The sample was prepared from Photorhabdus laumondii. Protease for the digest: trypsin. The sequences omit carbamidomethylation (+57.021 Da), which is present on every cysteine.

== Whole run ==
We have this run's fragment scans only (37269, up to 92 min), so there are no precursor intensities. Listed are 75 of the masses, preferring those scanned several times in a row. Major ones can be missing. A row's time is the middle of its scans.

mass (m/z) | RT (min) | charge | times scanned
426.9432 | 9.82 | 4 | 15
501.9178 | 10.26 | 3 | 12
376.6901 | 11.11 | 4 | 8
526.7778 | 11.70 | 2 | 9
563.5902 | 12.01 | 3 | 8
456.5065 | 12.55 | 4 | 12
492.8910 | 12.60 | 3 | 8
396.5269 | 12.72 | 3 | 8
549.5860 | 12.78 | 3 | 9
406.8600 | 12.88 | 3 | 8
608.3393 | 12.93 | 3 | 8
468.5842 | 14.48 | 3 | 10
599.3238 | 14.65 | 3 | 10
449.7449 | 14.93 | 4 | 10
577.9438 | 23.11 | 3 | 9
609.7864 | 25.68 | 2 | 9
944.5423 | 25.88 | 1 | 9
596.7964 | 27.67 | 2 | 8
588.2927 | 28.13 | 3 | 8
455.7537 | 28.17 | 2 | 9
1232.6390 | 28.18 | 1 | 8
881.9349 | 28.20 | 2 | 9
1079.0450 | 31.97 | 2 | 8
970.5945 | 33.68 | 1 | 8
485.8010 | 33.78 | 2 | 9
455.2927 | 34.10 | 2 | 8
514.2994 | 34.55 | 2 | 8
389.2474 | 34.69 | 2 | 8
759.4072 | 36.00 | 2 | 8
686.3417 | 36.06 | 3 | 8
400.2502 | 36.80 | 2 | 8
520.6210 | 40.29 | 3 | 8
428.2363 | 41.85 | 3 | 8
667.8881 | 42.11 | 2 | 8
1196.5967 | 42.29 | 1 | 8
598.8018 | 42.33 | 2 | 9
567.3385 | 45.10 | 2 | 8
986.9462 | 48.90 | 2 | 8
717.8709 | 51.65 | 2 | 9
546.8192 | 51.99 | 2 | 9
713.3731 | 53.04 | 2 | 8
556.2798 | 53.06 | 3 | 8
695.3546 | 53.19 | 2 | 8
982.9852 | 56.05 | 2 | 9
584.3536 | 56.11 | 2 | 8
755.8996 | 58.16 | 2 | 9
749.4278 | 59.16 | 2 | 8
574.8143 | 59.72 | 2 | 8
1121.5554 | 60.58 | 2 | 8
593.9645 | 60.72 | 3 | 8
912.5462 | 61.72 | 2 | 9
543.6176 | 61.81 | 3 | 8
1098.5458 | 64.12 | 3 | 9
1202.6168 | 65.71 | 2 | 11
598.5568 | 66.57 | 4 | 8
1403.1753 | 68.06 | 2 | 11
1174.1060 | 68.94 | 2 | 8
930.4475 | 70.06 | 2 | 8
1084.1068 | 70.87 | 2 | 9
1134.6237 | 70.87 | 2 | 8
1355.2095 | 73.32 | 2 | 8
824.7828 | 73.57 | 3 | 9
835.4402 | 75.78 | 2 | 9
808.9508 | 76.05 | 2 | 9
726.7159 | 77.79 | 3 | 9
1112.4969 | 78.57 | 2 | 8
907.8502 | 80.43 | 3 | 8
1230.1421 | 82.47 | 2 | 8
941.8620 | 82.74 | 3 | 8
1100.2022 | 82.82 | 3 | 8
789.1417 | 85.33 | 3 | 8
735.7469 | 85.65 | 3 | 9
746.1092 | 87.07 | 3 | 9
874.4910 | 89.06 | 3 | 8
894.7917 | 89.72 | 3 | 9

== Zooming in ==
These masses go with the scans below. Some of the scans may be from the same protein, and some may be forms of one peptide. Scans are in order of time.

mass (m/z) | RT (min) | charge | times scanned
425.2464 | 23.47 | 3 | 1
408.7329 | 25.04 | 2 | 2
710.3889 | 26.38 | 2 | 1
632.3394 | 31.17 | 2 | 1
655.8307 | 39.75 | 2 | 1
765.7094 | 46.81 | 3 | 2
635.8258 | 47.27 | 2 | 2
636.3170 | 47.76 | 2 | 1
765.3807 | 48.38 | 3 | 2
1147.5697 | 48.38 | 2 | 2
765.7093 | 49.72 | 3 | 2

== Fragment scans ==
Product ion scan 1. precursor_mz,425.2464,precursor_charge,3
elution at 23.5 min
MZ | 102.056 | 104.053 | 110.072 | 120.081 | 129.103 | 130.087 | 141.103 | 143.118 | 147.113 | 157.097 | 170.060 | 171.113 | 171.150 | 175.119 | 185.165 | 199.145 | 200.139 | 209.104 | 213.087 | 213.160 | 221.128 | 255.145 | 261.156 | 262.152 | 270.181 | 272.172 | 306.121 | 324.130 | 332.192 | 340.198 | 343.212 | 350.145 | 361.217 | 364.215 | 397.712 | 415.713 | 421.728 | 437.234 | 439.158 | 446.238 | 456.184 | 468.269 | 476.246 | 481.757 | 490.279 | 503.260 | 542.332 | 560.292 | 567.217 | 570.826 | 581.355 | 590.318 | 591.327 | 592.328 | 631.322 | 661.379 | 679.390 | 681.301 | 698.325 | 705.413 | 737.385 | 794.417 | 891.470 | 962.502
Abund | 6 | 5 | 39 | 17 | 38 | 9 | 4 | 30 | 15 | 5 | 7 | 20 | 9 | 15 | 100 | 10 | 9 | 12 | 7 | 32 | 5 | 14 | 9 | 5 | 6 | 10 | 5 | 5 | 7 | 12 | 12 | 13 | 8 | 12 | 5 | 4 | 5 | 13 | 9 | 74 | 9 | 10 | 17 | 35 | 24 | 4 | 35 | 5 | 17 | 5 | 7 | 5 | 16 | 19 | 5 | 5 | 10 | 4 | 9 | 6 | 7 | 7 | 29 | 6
Ions assigned:
mz,ion
147.113,y1
261.156,y2
332.192,y3
542.332,y5
679.390,y6
340.198,y6(2+)
794.417,y7
397.712,y7(2+)
891.470,y8
446.238,y8(2+)
962.502,y9
481.757,y9(2+)
213.160,b2
129.103,y1-H2O
130.087,y1-NH3
437.234,y8-H2O(2+)
185.165,a2
143.118,int VA-CO
171.113,int VA
171.150,int VV-CO
199.145,int VV
213.087,int PD
270.181,int VVA
350.145,int PDH
560.292,int PDHPL
631.322,int PDHPLA
110.072,immonium H
Rank 1: LVVAPDHPLANK 0.99
Further peaks fit a co-eluting peptide: HADNQLTFAPR, charge 3, m/z 423.88; its peaks: y1 175.119, b2 209.104, y2 272.172, b3 324.130, y3 343.212, y4 490.279, y5 591.327

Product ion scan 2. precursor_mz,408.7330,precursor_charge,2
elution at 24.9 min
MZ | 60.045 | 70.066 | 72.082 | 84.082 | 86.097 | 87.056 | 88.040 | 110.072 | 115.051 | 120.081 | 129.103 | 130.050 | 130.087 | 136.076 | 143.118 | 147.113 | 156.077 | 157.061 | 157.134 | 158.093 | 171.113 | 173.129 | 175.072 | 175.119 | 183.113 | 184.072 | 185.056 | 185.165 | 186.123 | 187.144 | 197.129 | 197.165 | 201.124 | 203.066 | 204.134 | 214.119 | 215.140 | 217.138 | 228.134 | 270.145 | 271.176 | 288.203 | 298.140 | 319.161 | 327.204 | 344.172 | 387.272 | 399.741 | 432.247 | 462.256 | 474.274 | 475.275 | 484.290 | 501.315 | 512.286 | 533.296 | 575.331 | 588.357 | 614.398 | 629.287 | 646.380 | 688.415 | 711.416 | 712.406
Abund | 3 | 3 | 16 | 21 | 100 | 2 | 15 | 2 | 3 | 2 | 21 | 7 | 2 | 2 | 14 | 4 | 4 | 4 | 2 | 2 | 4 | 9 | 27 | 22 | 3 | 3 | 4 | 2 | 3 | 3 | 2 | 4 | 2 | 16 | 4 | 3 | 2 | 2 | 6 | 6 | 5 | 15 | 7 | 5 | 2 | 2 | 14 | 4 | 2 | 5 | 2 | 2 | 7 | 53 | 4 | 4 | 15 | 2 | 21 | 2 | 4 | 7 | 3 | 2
Ions assigned:
mz,ion
175.119,y1
288.203,y2
387.272,y3
501.315,y4
614.398,y5
203.066,b2
158.093,y1-NH3
271.176,y2-NH3
484.290,y4-NH3
185.056,b2-H2O
298.140,b3-H2O
88.040,a1
175.072,a2
173.129,int SL-CO
183.113,int SL-H2O
186.123,int NV-CO
201.124,int SL
214.119,int NV
228.134,int LN
327.204,int LNV
60.045,immonium S
72.082,immonium V
86.097,immonium L/I
87.056,immonium N
Rank 1: DSLNVIR 0.99
Further peaks fit a co-eluting peptide: AVITLDGK, charge 2, m/z 408.74; its peaks: y1 147.113, b2 171.113, y2 204.134, y3 319.161, y4 432.247, y5 533.296, y6 646.380

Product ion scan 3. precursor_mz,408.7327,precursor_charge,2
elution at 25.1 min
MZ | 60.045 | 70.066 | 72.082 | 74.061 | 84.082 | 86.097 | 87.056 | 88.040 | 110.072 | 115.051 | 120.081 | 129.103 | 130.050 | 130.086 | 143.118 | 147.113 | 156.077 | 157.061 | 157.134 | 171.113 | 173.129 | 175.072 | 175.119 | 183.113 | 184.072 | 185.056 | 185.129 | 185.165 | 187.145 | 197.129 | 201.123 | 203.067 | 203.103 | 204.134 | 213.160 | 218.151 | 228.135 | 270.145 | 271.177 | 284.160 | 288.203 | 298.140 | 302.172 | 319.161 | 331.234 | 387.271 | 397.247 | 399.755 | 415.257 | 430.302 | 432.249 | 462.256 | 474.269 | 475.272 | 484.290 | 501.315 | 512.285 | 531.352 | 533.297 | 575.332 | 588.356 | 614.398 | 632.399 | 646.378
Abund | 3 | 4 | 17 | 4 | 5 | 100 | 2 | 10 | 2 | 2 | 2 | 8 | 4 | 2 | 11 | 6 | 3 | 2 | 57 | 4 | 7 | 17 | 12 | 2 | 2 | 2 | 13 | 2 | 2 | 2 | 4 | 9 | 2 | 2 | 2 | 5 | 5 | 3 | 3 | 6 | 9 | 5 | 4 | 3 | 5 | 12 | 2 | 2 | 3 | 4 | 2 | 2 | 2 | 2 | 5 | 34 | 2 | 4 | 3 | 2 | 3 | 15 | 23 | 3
Same precursor as scan 2 and at about the same time. Shared peaks include that scan's b2, y1, y2, y3, y4 and y5.
Ions assigned:
mz,ion
175.119,y1
288.203,y2
387.271,y3
501.315,y4
614.398,y5
203.067,b2
271.177,y2-NH3
484.290,y4-NH3
185.056,b2-H2O
298.140,b3-H2O
88.040,a1
175.072,a2
173.129,int SL-CO
183.113,int SL-H2O
185.165,int VI-CO
201.123,int SL
213.160,int VI
228.135,int LN
60.045,immonium S
72.082,immonium V
86.097,immonium L/I
87.056,immonium N
Rank 1: DSLNVIR 0.99
Further peaks fit a co-eluting peptide: AVITLDGK, charge 2, m/z 408.74; its peaks: y1 147.113, b2 171.113, y2 204.134, y3 319.161, y4 432.249, y5 533.297, y6 646.378

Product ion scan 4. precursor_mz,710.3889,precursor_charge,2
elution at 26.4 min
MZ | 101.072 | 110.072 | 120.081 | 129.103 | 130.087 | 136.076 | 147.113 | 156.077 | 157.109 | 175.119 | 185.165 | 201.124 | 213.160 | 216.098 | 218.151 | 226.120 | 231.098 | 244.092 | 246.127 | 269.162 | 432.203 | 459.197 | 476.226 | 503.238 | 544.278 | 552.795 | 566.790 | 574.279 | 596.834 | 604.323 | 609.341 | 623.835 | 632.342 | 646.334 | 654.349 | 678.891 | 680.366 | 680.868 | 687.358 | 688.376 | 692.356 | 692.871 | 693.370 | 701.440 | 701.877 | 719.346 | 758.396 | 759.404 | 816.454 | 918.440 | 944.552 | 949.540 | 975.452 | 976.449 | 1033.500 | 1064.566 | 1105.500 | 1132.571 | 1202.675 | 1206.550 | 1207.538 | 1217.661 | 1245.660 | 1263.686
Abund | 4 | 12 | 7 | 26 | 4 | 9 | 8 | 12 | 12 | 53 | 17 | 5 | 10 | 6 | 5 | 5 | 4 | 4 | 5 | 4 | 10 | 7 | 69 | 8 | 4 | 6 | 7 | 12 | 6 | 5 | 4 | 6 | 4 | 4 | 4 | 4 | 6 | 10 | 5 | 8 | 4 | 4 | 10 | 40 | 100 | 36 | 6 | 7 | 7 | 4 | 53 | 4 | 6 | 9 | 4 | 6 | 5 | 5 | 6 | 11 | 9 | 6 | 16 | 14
Ions assigned:
mz,ion
175.119,y1
701.440,y6
816.454,y7
944.552,y8
1263.686,y11
632.342,y11(2+)
476.226,b4
604.323,b5
719.346,b6
1033.500,b9
1132.571,b10
566.790,b10(2+)
1245.660,b11
157.109,y1-H2O
623.835,y11-NH3(2+)
459.197,b4-NH3
1217.661,a11
701.877,parent-NH3(2+)
185.165,int VI-CO
201.124,int SL
213.160,int VI
120.081,immonium F
Rank 1: RGFDKDSLNVIR 0.99

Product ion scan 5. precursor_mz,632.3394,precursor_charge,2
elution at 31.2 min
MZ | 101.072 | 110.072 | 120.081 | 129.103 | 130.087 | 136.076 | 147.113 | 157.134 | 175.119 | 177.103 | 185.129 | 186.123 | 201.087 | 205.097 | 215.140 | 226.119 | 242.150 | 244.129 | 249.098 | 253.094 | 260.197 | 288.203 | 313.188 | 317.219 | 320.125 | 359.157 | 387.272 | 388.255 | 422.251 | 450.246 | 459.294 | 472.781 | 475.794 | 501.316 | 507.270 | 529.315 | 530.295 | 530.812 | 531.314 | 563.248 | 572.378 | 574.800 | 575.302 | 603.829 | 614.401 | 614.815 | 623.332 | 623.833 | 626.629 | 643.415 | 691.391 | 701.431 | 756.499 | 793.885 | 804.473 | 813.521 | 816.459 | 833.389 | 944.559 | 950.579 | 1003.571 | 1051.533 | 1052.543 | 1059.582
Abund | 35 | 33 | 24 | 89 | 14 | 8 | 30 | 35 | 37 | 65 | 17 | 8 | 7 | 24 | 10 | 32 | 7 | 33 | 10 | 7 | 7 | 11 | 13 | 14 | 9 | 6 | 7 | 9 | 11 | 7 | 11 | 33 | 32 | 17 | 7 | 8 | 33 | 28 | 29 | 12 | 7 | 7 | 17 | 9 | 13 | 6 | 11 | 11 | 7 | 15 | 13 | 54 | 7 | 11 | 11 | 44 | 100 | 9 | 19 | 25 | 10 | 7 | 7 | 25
Against scan 4, this peptide measures about 156.10 Da lighter. Shared peaks include that scan's y1, y6, y7 and y8. Shifted by that mass: that scan's b4 to 320.125 (b3 here), b6 to 563.248 (b5 here).
Ions assigned:
mz,ion
175.119,y1
288.203,y2
387.272,y3
501.316,y4
614.401,y5
701.431,y6
816.459,y7
944.559,y8
472.781,y8(2+)
1059.582,y9
530.295,y9(2+)
603.829,y10(2+)
205.097,b2
320.125,b3
563.248,b5
177.103,a2
623.332,parent-H2O(2+)
244.129,int DK
359.157,int DKD
120.081,immonium F
623.833,parent-H2O(2+) iso1
Rank 1: GFDKDSLNVIR 0.99
Further peaks fit a co-eluting peptide: AIQHGLAIAAGIK, charge 2, m/z 631.88; its peaks: y1 147.113, b2 185.129, y2 260.197, b3 313.188, y3 317.219, y4 388.255, b4 450.246, y5 459.294, b5 507.270, y6 572.378, y7 643.415, b7 691.391, y8 756.499, b8 804.473, y9 813.521, y10 950.579, b11 1003.571

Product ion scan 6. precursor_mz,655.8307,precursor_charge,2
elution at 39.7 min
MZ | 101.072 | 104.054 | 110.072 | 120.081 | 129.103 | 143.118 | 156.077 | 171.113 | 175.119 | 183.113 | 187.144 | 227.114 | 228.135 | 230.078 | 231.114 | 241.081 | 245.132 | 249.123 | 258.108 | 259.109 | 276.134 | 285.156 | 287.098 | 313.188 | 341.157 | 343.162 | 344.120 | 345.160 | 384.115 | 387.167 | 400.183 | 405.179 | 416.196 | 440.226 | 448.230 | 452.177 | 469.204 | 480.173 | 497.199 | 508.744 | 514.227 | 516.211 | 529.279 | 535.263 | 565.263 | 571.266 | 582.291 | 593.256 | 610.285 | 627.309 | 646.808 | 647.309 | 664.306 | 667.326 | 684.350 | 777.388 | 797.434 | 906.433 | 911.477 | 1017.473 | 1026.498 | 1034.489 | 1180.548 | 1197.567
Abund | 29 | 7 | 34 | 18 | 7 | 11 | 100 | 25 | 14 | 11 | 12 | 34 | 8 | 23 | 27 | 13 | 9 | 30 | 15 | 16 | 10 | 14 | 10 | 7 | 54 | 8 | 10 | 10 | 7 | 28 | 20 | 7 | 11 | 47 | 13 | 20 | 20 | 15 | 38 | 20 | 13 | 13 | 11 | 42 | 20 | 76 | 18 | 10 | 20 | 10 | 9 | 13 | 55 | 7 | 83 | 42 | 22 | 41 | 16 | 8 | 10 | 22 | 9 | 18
Ions assigned:
mz,ion
156.077,y1
227.114,y2
341.157,y3
440.226,y4
571.266,y5
684.350,y6
797.434,y7
911.477,y8
1026.498,y9
1197.567,y11
171.113,b2
285.156,b3
400.183,b4
514.227,b5
627.309,b6
667.326,y6-NH3
1180.548,y11-NH3
497.199,b5-NH3
610.285,b6-NH3
143.118,a2
228.135,int NL
230.078,int ND
231.114,int MV
245.132,int LM
287.098,int GND
343.162,int DNL
344.120,int NDN
345.160,int MVN
416.196,int MVNA
104.054,immonium M
110.072,immonium H
Rank 1: IGNDNLLMVNAH 0.99

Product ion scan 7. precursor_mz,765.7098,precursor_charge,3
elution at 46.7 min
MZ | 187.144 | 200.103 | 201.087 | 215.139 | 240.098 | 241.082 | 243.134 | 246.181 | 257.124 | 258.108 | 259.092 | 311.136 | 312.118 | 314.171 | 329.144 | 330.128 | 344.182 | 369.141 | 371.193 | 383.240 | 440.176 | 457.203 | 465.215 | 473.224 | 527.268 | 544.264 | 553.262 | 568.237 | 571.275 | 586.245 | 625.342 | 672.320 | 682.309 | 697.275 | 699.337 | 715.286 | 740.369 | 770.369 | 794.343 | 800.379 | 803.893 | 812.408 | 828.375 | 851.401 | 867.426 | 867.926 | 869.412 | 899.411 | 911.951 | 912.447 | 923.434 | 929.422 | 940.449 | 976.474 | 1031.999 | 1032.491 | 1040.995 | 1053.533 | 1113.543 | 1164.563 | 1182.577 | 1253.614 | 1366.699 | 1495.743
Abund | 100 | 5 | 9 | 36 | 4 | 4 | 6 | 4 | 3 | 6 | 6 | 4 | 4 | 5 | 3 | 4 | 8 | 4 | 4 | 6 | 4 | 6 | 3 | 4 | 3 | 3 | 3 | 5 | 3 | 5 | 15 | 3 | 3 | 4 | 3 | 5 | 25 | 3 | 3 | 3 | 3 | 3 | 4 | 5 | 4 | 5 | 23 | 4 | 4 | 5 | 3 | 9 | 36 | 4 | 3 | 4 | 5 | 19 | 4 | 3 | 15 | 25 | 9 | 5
Ions assigned:
mz,ion
246.181,y2
383.240,y3
625.342,y5
740.369,y6
869.412,y7
940.449,y8
1053.533,y9
527.268,y9(2+)
1182.577,y10
1253.614,y11
1366.699,y12
1495.743,y13
812.408,y14(2+)
911.951,y16(2+)
976.474,y17(2+)
1040.995,y18(2+)
215.139,b2
344.182,b3
473.224,b4
544.264,b5
672.320,b6
800.379,b7
929.422,b8
1113.543,b10
851.401,y7-H2O
1164.563,y10-H2O
803.893,y14-NH3(2+)
867.426,y15-H2O(2+)
867.926,y15-NH3(2+)
187.144,a2
200.103,int AQ
201.087,int EA
240.098,int QE-H2O
241.082,int EE-H2O
243.134,int LE
257.124,int QQ
258.108,int QE
259.092,int EE
311.136,int EAQ-H2O
312.118,int EEA-H2O
314.171,int EIA
329.144,int EAQ
330.128,int EEA
371.193,int QEI
457.203,int EAQQ
912.447,y16(2+) iso1
Rank 1: TLEEAQQEIAELAEN[Deamidated]NQHVK 0.95

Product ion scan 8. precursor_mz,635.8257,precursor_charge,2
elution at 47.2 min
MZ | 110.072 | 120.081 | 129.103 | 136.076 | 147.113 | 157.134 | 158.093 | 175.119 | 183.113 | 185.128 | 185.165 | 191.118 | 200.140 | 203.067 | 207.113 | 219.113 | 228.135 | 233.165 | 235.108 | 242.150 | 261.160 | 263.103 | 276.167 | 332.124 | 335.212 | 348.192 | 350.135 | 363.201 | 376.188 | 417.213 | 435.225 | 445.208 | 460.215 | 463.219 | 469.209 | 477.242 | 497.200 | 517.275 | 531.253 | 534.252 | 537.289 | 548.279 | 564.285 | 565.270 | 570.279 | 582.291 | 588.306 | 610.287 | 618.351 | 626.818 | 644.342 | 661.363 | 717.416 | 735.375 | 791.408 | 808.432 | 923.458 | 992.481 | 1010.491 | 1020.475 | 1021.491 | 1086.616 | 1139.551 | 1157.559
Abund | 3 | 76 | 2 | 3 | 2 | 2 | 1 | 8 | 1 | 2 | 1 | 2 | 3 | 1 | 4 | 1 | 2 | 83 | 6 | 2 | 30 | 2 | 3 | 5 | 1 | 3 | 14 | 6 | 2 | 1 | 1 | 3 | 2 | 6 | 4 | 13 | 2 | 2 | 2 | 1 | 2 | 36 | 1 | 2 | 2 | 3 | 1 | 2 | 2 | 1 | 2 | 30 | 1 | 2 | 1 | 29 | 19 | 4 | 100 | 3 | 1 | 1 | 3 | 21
Ions assigned:
mz,ion
175.119,y1
276.167,y2
363.201,y3
477.242,y4
548.279,y5
661.363,y6
808.432,y7
923.458,y8
1010.491,y9
1157.559,y10
261.160,b2
348.192,b3
463.219,b4
610.287,b5
158.093,y1-NH3
460.215,y4-NH3
531.253,y5-NH3
644.342,y6-NH3
791.408,y7-NH3
992.481,y9-H2O
1139.551,y10-H2O
570.279,y10-H2O(2+)
445.208,b4-H2O
233.165,a2
435.225,a4
582.291,a5
626.818,parent-H2O(2+)
157.134,int LA-CO
185.128,int LA
203.067,int SD
207.113,int FS-CO
235.108,int FS
263.103,int DF
332.124,int FSD-H2O
350.135,int FSD
376.188,int DFL
497.200,int FSDF
120.081,immonium F
Rank 1: IFSDFLANSTR 0.99

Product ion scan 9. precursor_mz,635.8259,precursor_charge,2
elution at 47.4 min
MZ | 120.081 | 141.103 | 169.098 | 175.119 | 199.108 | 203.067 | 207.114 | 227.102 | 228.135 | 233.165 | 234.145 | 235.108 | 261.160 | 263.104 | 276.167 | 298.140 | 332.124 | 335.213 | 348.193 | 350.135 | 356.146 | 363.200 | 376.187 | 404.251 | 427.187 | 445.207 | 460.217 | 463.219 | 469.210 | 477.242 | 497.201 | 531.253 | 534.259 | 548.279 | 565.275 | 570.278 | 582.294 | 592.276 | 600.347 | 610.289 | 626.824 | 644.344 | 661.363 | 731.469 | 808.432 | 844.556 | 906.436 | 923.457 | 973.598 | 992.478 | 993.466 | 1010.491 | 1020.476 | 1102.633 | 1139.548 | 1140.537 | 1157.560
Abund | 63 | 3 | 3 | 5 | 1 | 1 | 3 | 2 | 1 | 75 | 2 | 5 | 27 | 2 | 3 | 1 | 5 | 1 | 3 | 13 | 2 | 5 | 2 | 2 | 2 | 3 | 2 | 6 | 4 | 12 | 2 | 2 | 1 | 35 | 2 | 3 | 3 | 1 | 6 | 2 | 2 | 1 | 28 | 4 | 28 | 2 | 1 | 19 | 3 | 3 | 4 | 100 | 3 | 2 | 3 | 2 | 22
The same precursor as scan 8 and at about the same time. Recurring here: that scan's y3, y4, y5, y6, y7, y8, y9 and y10.
Ions assigned:
mz,ion
175.119,y1
276.167,y2
363.200,y3
477.242,y4
548.279,y5
661.363,y6
808.432,y7
923.457,y8
1010.491,y9
1157.560,y10
261.160,b2
348.193,b3
463.219,b4
610.289,b5
460.217,y4-NH3
531.253,y5-NH3
906.436,y8-NH3
992.478,y9-H2O
993.466,y9-NH3
1139.548,y10-H2O
1140.537,y10-NH3
570.278,y10-H2O(2+)
445.207,b4-H2O
592.276,b5-H2O
233.165,a2
582.294,a5
626.824,parent-H2O(2+)
203.067,int SD
207.114,int FS-CO
235.108,int FS
263.104,int DF
332.124,int FSD-H2O
350.135,int FSD
376.187,int DFL
497.201,int FSDF
120.081,immonium F
Rank 1: IFSDFLANSTR 0.99

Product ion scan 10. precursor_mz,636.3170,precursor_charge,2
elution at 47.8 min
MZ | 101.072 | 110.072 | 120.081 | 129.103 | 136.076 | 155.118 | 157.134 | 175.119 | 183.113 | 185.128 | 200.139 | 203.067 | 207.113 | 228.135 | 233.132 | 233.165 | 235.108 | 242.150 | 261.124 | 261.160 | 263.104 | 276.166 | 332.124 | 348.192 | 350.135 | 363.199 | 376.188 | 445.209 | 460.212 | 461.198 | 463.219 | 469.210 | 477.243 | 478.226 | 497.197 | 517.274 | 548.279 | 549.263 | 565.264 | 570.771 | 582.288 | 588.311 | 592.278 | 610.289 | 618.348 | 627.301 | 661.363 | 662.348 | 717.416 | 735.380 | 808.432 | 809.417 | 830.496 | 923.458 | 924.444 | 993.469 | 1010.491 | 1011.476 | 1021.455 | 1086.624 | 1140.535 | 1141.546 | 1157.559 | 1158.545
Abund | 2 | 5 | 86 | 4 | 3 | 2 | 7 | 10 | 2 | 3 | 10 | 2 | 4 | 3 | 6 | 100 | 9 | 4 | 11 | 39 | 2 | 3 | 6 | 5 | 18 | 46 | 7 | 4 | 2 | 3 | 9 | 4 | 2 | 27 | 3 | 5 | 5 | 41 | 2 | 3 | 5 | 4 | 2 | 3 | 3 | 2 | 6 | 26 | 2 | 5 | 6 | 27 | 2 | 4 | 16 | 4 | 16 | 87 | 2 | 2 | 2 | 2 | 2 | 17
Against scan 9, the neutral mass is about 0.98 Da heavier. The peaks in common include scan 9's b2, b3, b4, b5, y1, y2 and y3. Shifted by that mass: scan 9's y4 to 478.226, y5 to 549.263, y6 to 662.348, y7 to 809.417, y8 to 924.444.
Ions assigned:
mz,ion
175.119,y1
276.166,y2
363.199,y3
478.226,y4
549.263,y5
662.348,y6
809.417,y7
924.444,y8
1011.476,y9
1158.545,y10
261.160,b2
348.192,b3
463.219,b4
610.289,b5
460.212,y4-H2O
461.198,y4-NH3
993.469,y9-H2O
1140.535,y10-H2O
570.771,y10-H2O(2+)
445.209,b4-H2O
592.278,b5-H2O
233.165,a2
582.288,a5
157.134,int LA-CO
185.128,int LA
203.067,int SD
207.113,int FS-CO
235.108,int FS
263.104,int DF
332.124,int FSD-H2O
350.135,int FSD
376.188,int DFL
497.197,int FSDF
120.081,immonium F
1141.546,y10-H2O iso1
Rank 1: IFSDFLAN[Deamidated]STR 0.99

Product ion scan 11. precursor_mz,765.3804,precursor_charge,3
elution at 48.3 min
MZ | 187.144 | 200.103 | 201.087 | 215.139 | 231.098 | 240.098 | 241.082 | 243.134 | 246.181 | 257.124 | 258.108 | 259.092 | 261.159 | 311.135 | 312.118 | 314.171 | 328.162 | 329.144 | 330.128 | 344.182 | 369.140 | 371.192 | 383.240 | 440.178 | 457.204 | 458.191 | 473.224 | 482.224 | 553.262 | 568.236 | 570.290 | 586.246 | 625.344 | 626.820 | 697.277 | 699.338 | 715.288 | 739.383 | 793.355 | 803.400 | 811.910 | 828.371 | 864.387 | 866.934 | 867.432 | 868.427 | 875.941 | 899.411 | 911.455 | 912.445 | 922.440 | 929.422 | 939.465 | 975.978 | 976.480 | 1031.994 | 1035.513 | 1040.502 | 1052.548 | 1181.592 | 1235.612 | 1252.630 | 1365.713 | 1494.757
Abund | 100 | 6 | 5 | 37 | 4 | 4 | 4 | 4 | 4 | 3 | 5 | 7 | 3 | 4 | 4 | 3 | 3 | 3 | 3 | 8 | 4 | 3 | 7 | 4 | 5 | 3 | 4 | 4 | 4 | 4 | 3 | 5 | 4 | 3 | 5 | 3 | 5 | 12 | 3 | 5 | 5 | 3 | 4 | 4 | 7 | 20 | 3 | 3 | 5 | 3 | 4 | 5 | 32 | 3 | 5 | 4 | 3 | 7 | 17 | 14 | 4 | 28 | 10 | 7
Against scan 7, the neutral mass is about 0.99 Da lighter. Shared peaks include that scan's b2, b3, b4, b8, y2, y3 and y5. Shifted by that mass: that scan's y6 to 739.383, y7 to 868.427, y8 to 939.465, y9 to 1052.548, y10 to 1181.592.
Ions assigned:
mz,ion
246.181,y2
383.240,y3
625.344,y5
739.383,y6
868.427,y7
939.465,y8
1052.548,y9
1181.592,y10
1252.630,y11
626.820,y11(2+)
1365.713,y12
1494.757,y13
811.910,y14(2+)
875.941,y15(2+)
911.455,y16(2+)
975.978,y17(2+)
1040.502,y18(2+)
215.139,b2
344.182,b3
473.224,b4
929.422,b8
922.440,y8-NH3
1035.513,y9-NH3
1235.612,y11-NH3
803.400,y14-NH3(2+)
866.934,y15-H2O(2+)
867.432,y15-NH3(2+)
1031.994,y18-NH3(2+)
187.144,a2
200.103,int AQ
201.087,int EA
231.098,int EE-CO
240.098,int QE-H2O
241.082,int EE-H2O
243.134,int LE
257.124,int QQ
258.108,int QE
259.092,int EE
311.135,int EAQ-H2O
312.118,int EEA-H2O
314.171,int EIA
328.162,int AQQ
329.144,int EAQ
330.128,int EEA
371.192,int QEI
457.204,int EAQQ
458.191,int EEAQ
976.480,y17(2+) iso1
Rank 1: TLEEAQQEIAELAENNQHVK 0.99

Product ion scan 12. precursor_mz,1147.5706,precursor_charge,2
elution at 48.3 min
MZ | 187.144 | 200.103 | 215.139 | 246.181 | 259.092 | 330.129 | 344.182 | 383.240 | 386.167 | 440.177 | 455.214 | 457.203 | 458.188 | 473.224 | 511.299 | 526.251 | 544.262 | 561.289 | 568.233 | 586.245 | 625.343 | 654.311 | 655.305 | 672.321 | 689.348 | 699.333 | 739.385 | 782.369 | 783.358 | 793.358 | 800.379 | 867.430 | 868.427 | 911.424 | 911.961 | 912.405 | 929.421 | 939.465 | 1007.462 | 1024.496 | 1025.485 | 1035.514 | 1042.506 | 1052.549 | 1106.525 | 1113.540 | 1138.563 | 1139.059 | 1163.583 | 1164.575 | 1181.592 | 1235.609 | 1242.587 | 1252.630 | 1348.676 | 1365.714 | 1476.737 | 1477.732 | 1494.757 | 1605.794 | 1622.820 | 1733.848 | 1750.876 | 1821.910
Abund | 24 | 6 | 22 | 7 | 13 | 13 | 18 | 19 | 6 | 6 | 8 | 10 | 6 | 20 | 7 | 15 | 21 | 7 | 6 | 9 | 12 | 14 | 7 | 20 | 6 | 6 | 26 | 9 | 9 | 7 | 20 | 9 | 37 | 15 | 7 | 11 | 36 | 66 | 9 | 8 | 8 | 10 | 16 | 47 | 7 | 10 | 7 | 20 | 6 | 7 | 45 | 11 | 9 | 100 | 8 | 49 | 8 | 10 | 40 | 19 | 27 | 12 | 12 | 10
The same neutral mass as scan 11, in a different charge state and at about the same time. Shared peaks include that scan's y6, y7, y8, y9, y10, y11, y12 and y13.
Ions assigned:
mz,ion
246.181,y2
383.240,y3
511.299,y4
625.343,y5
739.385,y6
868.427,y7
939.465,y8
1052.549,y9
1181.592,y10
1252.630,y11
1365.714,y12
1494.757,y13
1622.820,y14
1750.876,y15
1821.910,y16
215.139,b2
344.182,b3
473.224,b4
544.262,b5
672.321,b6
800.379,b7
929.421,b8
1042.506,b9
1113.540,b10
1242.587,b11
1035.514,y9-NH3
1163.583,y10-H2O
1164.575,y10-NH3
1235.609,y11-NH3
1348.676,y12-NH3
1476.737,y13-H2O
1477.732,y13-NH3
1605.794,y14-NH3
1733.848,y15-NH3
867.430,y15-NH3(2+)
455.214,b4-H2O
526.251,b5-H2O
654.311,b6-H2O
782.369,b7-H2O
783.358,b7-NH3
1024.496,b9-H2O
1025.485,b9-NH3
187.144,a2
1138.563,parent-H2O(2+)
1139.059,parent-NH3(2+)
200.103,int AQ
259.092,int EE
330.129,int EEA
386.167,int QQE
457.203,int EAQQ
458.188,int EEAQ
655.305,b6-H2O iso1
Rank 1: TLEEAQQEIAELAENNQHVK 0.99

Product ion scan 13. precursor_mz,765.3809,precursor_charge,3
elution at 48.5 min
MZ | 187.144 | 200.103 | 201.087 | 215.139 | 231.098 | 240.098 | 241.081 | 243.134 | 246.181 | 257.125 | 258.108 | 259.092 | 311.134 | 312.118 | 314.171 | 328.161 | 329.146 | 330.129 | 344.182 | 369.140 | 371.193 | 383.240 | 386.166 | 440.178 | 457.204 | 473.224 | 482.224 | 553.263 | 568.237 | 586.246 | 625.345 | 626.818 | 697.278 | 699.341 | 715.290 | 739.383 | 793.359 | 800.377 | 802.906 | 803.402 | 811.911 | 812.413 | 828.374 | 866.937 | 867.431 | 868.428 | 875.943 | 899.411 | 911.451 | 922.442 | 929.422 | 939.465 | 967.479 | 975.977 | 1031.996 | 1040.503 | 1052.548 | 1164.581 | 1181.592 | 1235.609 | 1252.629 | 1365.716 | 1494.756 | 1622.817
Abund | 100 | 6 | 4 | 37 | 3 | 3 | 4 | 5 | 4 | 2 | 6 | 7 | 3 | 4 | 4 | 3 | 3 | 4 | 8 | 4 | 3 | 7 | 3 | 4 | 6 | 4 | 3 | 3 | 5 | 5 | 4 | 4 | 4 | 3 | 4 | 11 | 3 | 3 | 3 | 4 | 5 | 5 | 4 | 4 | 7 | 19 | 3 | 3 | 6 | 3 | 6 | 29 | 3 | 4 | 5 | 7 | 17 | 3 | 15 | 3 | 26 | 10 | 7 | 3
Same precursor as scan 11 and at about the same time. Recurring here: that scan's y11(2+), y12, y13, y14(2+), y15(2+), y16(2+), y17(2+) and y18(2+).
Ions assigned:
mz,ion
246.181,y2
383.240,y3
625.345,y5
739.383,y6
868.428,y7
939.465,y8
1052.548,y9
1181.592,y10
1252.629,y11
626.818,y11(2+)
1365.716,y12
1494.756,y13
1622.817,y14
811.911,y14(2+)
875.943,y15(2+)
911.451,y16(2+)
975.977,y17(2+)
1040.503,y18(2+)
215.139,b2
344.182,b3
473.224,b4
800.377,b7
929.422,b8
922.442,y8-NH3
1235.609,y11-NH3
802.906,y14-H2O(2+)
803.402,y14-NH3(2+)
866.937,y15-H2O(2+)
867.431,y15-NH3(2+)
1031.996,y18-NH3(2+)
187.144,a2
200.103,int AQ
201.087,int EA
231.098,int EE-CO
240.098,int QE-H2O
241.081,int EE-H2O
243.134,int LE
257.125,int QQ
258.108,int QE
259.092,int EE
311.134,int EAQ-H2O
312.118,int EEA-H2O
314.171,int EIA
328.161,int AQQ
329.146,int EAQ
330.129,int EEA
371.193,int QEI
386.166,int QQE
457.204,int EAQQ
812.413,y14(2+) iso1
Rank 1: TLEEAQQEIAELAENNQHVK 0.99

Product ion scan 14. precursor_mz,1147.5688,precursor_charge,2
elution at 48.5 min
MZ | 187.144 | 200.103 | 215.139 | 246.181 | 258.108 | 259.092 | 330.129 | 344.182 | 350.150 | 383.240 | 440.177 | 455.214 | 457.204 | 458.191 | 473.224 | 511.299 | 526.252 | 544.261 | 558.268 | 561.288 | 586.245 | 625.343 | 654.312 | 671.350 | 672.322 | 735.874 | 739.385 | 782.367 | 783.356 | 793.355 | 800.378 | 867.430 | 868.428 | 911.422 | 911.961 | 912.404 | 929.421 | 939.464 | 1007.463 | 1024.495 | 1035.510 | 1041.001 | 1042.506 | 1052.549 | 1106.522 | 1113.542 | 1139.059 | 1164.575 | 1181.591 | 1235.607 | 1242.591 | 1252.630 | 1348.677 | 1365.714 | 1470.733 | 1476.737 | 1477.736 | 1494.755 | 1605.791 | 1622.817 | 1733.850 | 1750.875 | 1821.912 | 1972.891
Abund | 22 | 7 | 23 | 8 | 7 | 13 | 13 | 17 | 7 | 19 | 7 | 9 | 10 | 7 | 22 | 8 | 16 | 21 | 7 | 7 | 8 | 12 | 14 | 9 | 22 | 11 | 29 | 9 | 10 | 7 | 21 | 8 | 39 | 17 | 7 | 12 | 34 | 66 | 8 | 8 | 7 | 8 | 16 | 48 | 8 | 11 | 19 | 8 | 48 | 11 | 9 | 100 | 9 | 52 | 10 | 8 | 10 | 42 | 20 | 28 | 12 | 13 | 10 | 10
Same neutral mass as scan 13, at another charge and at about the same time. Shared peaks include that scan's y7, y8, y9, y10, y11, y12, y13 and y14.
Ions assigned:
mz,ion
246.181,y2
383.240,y3
511.299,y4
625.343,y5
739.385,y6
868.428,y7
939.464,y8
1052.549,y9
1181.591,y10
1252.630,y11
1365.714,y12
1494.755,y13
1622.817,y14
1750.875,y15
1821.912,y16
215.139,b2
344.182,b3
473.224,b4
544.261,b5
672.322,b6
800.378,b7
929.421,b8
1042.506,b9
1113.542,b10
1242.591,b11
1164.575,y10-NH3
1235.607,y11-NH3
1348.677,y12-NH3
1476.737,y13-H2O
1477.736,y13-NH3
1605.791,y14-NH3
1733.850,y15-NH3
867.430,y15-NH3(2+)
455.214,b4-H2O
526.252,b5-H2O
654.312,b6-H2O
782.367,b7-H2O
783.356,b7-NH3
912.404,b8-NH3
1024.495,b9-H2O
187.144,a2
1139.059,parent-NH3(2+)
200.103,int AQ
258.108,int QE
259.092,int EE
330.129,int EEA
457.204,int EAQQ
458.191,int EEAQ
Rank 1: TLEEAQQEIAELAENNQHVK 0.99

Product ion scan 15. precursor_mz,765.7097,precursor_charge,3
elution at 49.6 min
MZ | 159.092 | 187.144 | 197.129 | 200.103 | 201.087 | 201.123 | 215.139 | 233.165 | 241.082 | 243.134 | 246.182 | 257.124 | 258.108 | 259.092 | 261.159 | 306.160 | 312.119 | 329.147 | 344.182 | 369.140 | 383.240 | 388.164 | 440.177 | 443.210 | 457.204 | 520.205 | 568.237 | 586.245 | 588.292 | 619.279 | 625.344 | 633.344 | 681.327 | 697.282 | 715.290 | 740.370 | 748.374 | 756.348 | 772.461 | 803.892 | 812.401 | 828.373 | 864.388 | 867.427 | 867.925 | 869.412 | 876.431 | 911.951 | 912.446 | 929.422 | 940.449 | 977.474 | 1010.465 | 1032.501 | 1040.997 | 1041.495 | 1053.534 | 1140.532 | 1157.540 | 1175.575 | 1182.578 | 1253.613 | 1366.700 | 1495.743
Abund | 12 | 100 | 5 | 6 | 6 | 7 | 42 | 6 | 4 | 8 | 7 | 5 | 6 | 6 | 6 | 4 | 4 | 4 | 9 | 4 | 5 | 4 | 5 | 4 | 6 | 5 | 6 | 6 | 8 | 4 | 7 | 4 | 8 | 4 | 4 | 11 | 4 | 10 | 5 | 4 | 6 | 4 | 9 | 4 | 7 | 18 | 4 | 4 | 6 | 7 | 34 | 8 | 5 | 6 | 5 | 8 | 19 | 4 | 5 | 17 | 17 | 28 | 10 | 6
The same precursor as scan 7, but 3 min later. Recurring here: scan 7's y9, y10, y11, y12, y13, y14(2+), y16(2+) and y18(2+).
Ions assigned:
mz,ion
246.182,y2
383.240,y3
625.344,y5
740.370,y6
869.412,y7
940.449,y8
1053.534,y9
1182.578,y10
1253.613,y11
1366.700,y12
1495.743,y13
748.374,y13(2+)
812.401,y14(2+)
876.431,y15(2+)
911.951,y16(2+)
1040.997,y18(2+)
215.139,b2
344.182,b3
929.422,b8
803.892,y14-NH3(2+)
867.427,y15-H2O(2+)
867.925,y15-NH3(2+)
197.129,b2-H2O
187.144,a2
200.103,int AQ
201.087,int EA
241.082,int EE-H2O
243.134,int LE
257.124,int QQ
258.108,int QE
259.092,int EE
329.147,int EAQ
443.210,int LEEA
457.204,int EAQQ
912.446,y16(2+) iso1
1041.495,y18(2+) iso1
Rank 1: TLEEAQQEIAELAEN[Deamidated]NQHVK 0.90; or TLEEAQQEIAELAENN[Deamidated]QHVK 0.05

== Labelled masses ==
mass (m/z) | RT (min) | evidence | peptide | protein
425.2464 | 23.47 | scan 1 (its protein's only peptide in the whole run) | LVVAPDHPLANK | metR (rests on one peptide)
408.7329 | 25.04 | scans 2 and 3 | DSLNVIR | lpxA
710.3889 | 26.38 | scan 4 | RGFDKDSLNVIR | lpxA
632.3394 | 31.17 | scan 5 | GFDKDSLNVIR | lpxA
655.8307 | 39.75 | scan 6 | IGNDNLLMVNAH | lpxA
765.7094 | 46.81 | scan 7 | TLEEAQQEIAELAEN[Deamidated]NQHVK | lpxA
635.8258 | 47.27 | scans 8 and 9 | IFSDFLANSTR | lpxA
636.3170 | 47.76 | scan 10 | IFSDFLAN[Deamidated]STR | lpxA
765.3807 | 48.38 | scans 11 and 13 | TLEEAQQEIAELAENNQHVK | lpxA
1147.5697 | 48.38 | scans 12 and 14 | TLEEAQQEIAELAENNQHVK | lpxA
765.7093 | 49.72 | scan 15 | TLEEAQQEIAELAEN[Deamidated]NQHVK (site uncertain) | lpxA

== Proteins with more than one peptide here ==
- Scans 2, 3, 4, 5, 6, 7, 8, 9, 10, 11, 12, 13, 14 and 15: 6 peptides of Acyl-[acyl-carrier-protein]--UDP-N-acetylglucosamine O-acyltransferase (lpxA, Q7N8N5). These scans cover residues 111-122, 205-216 and 228-258 of its 262 residues.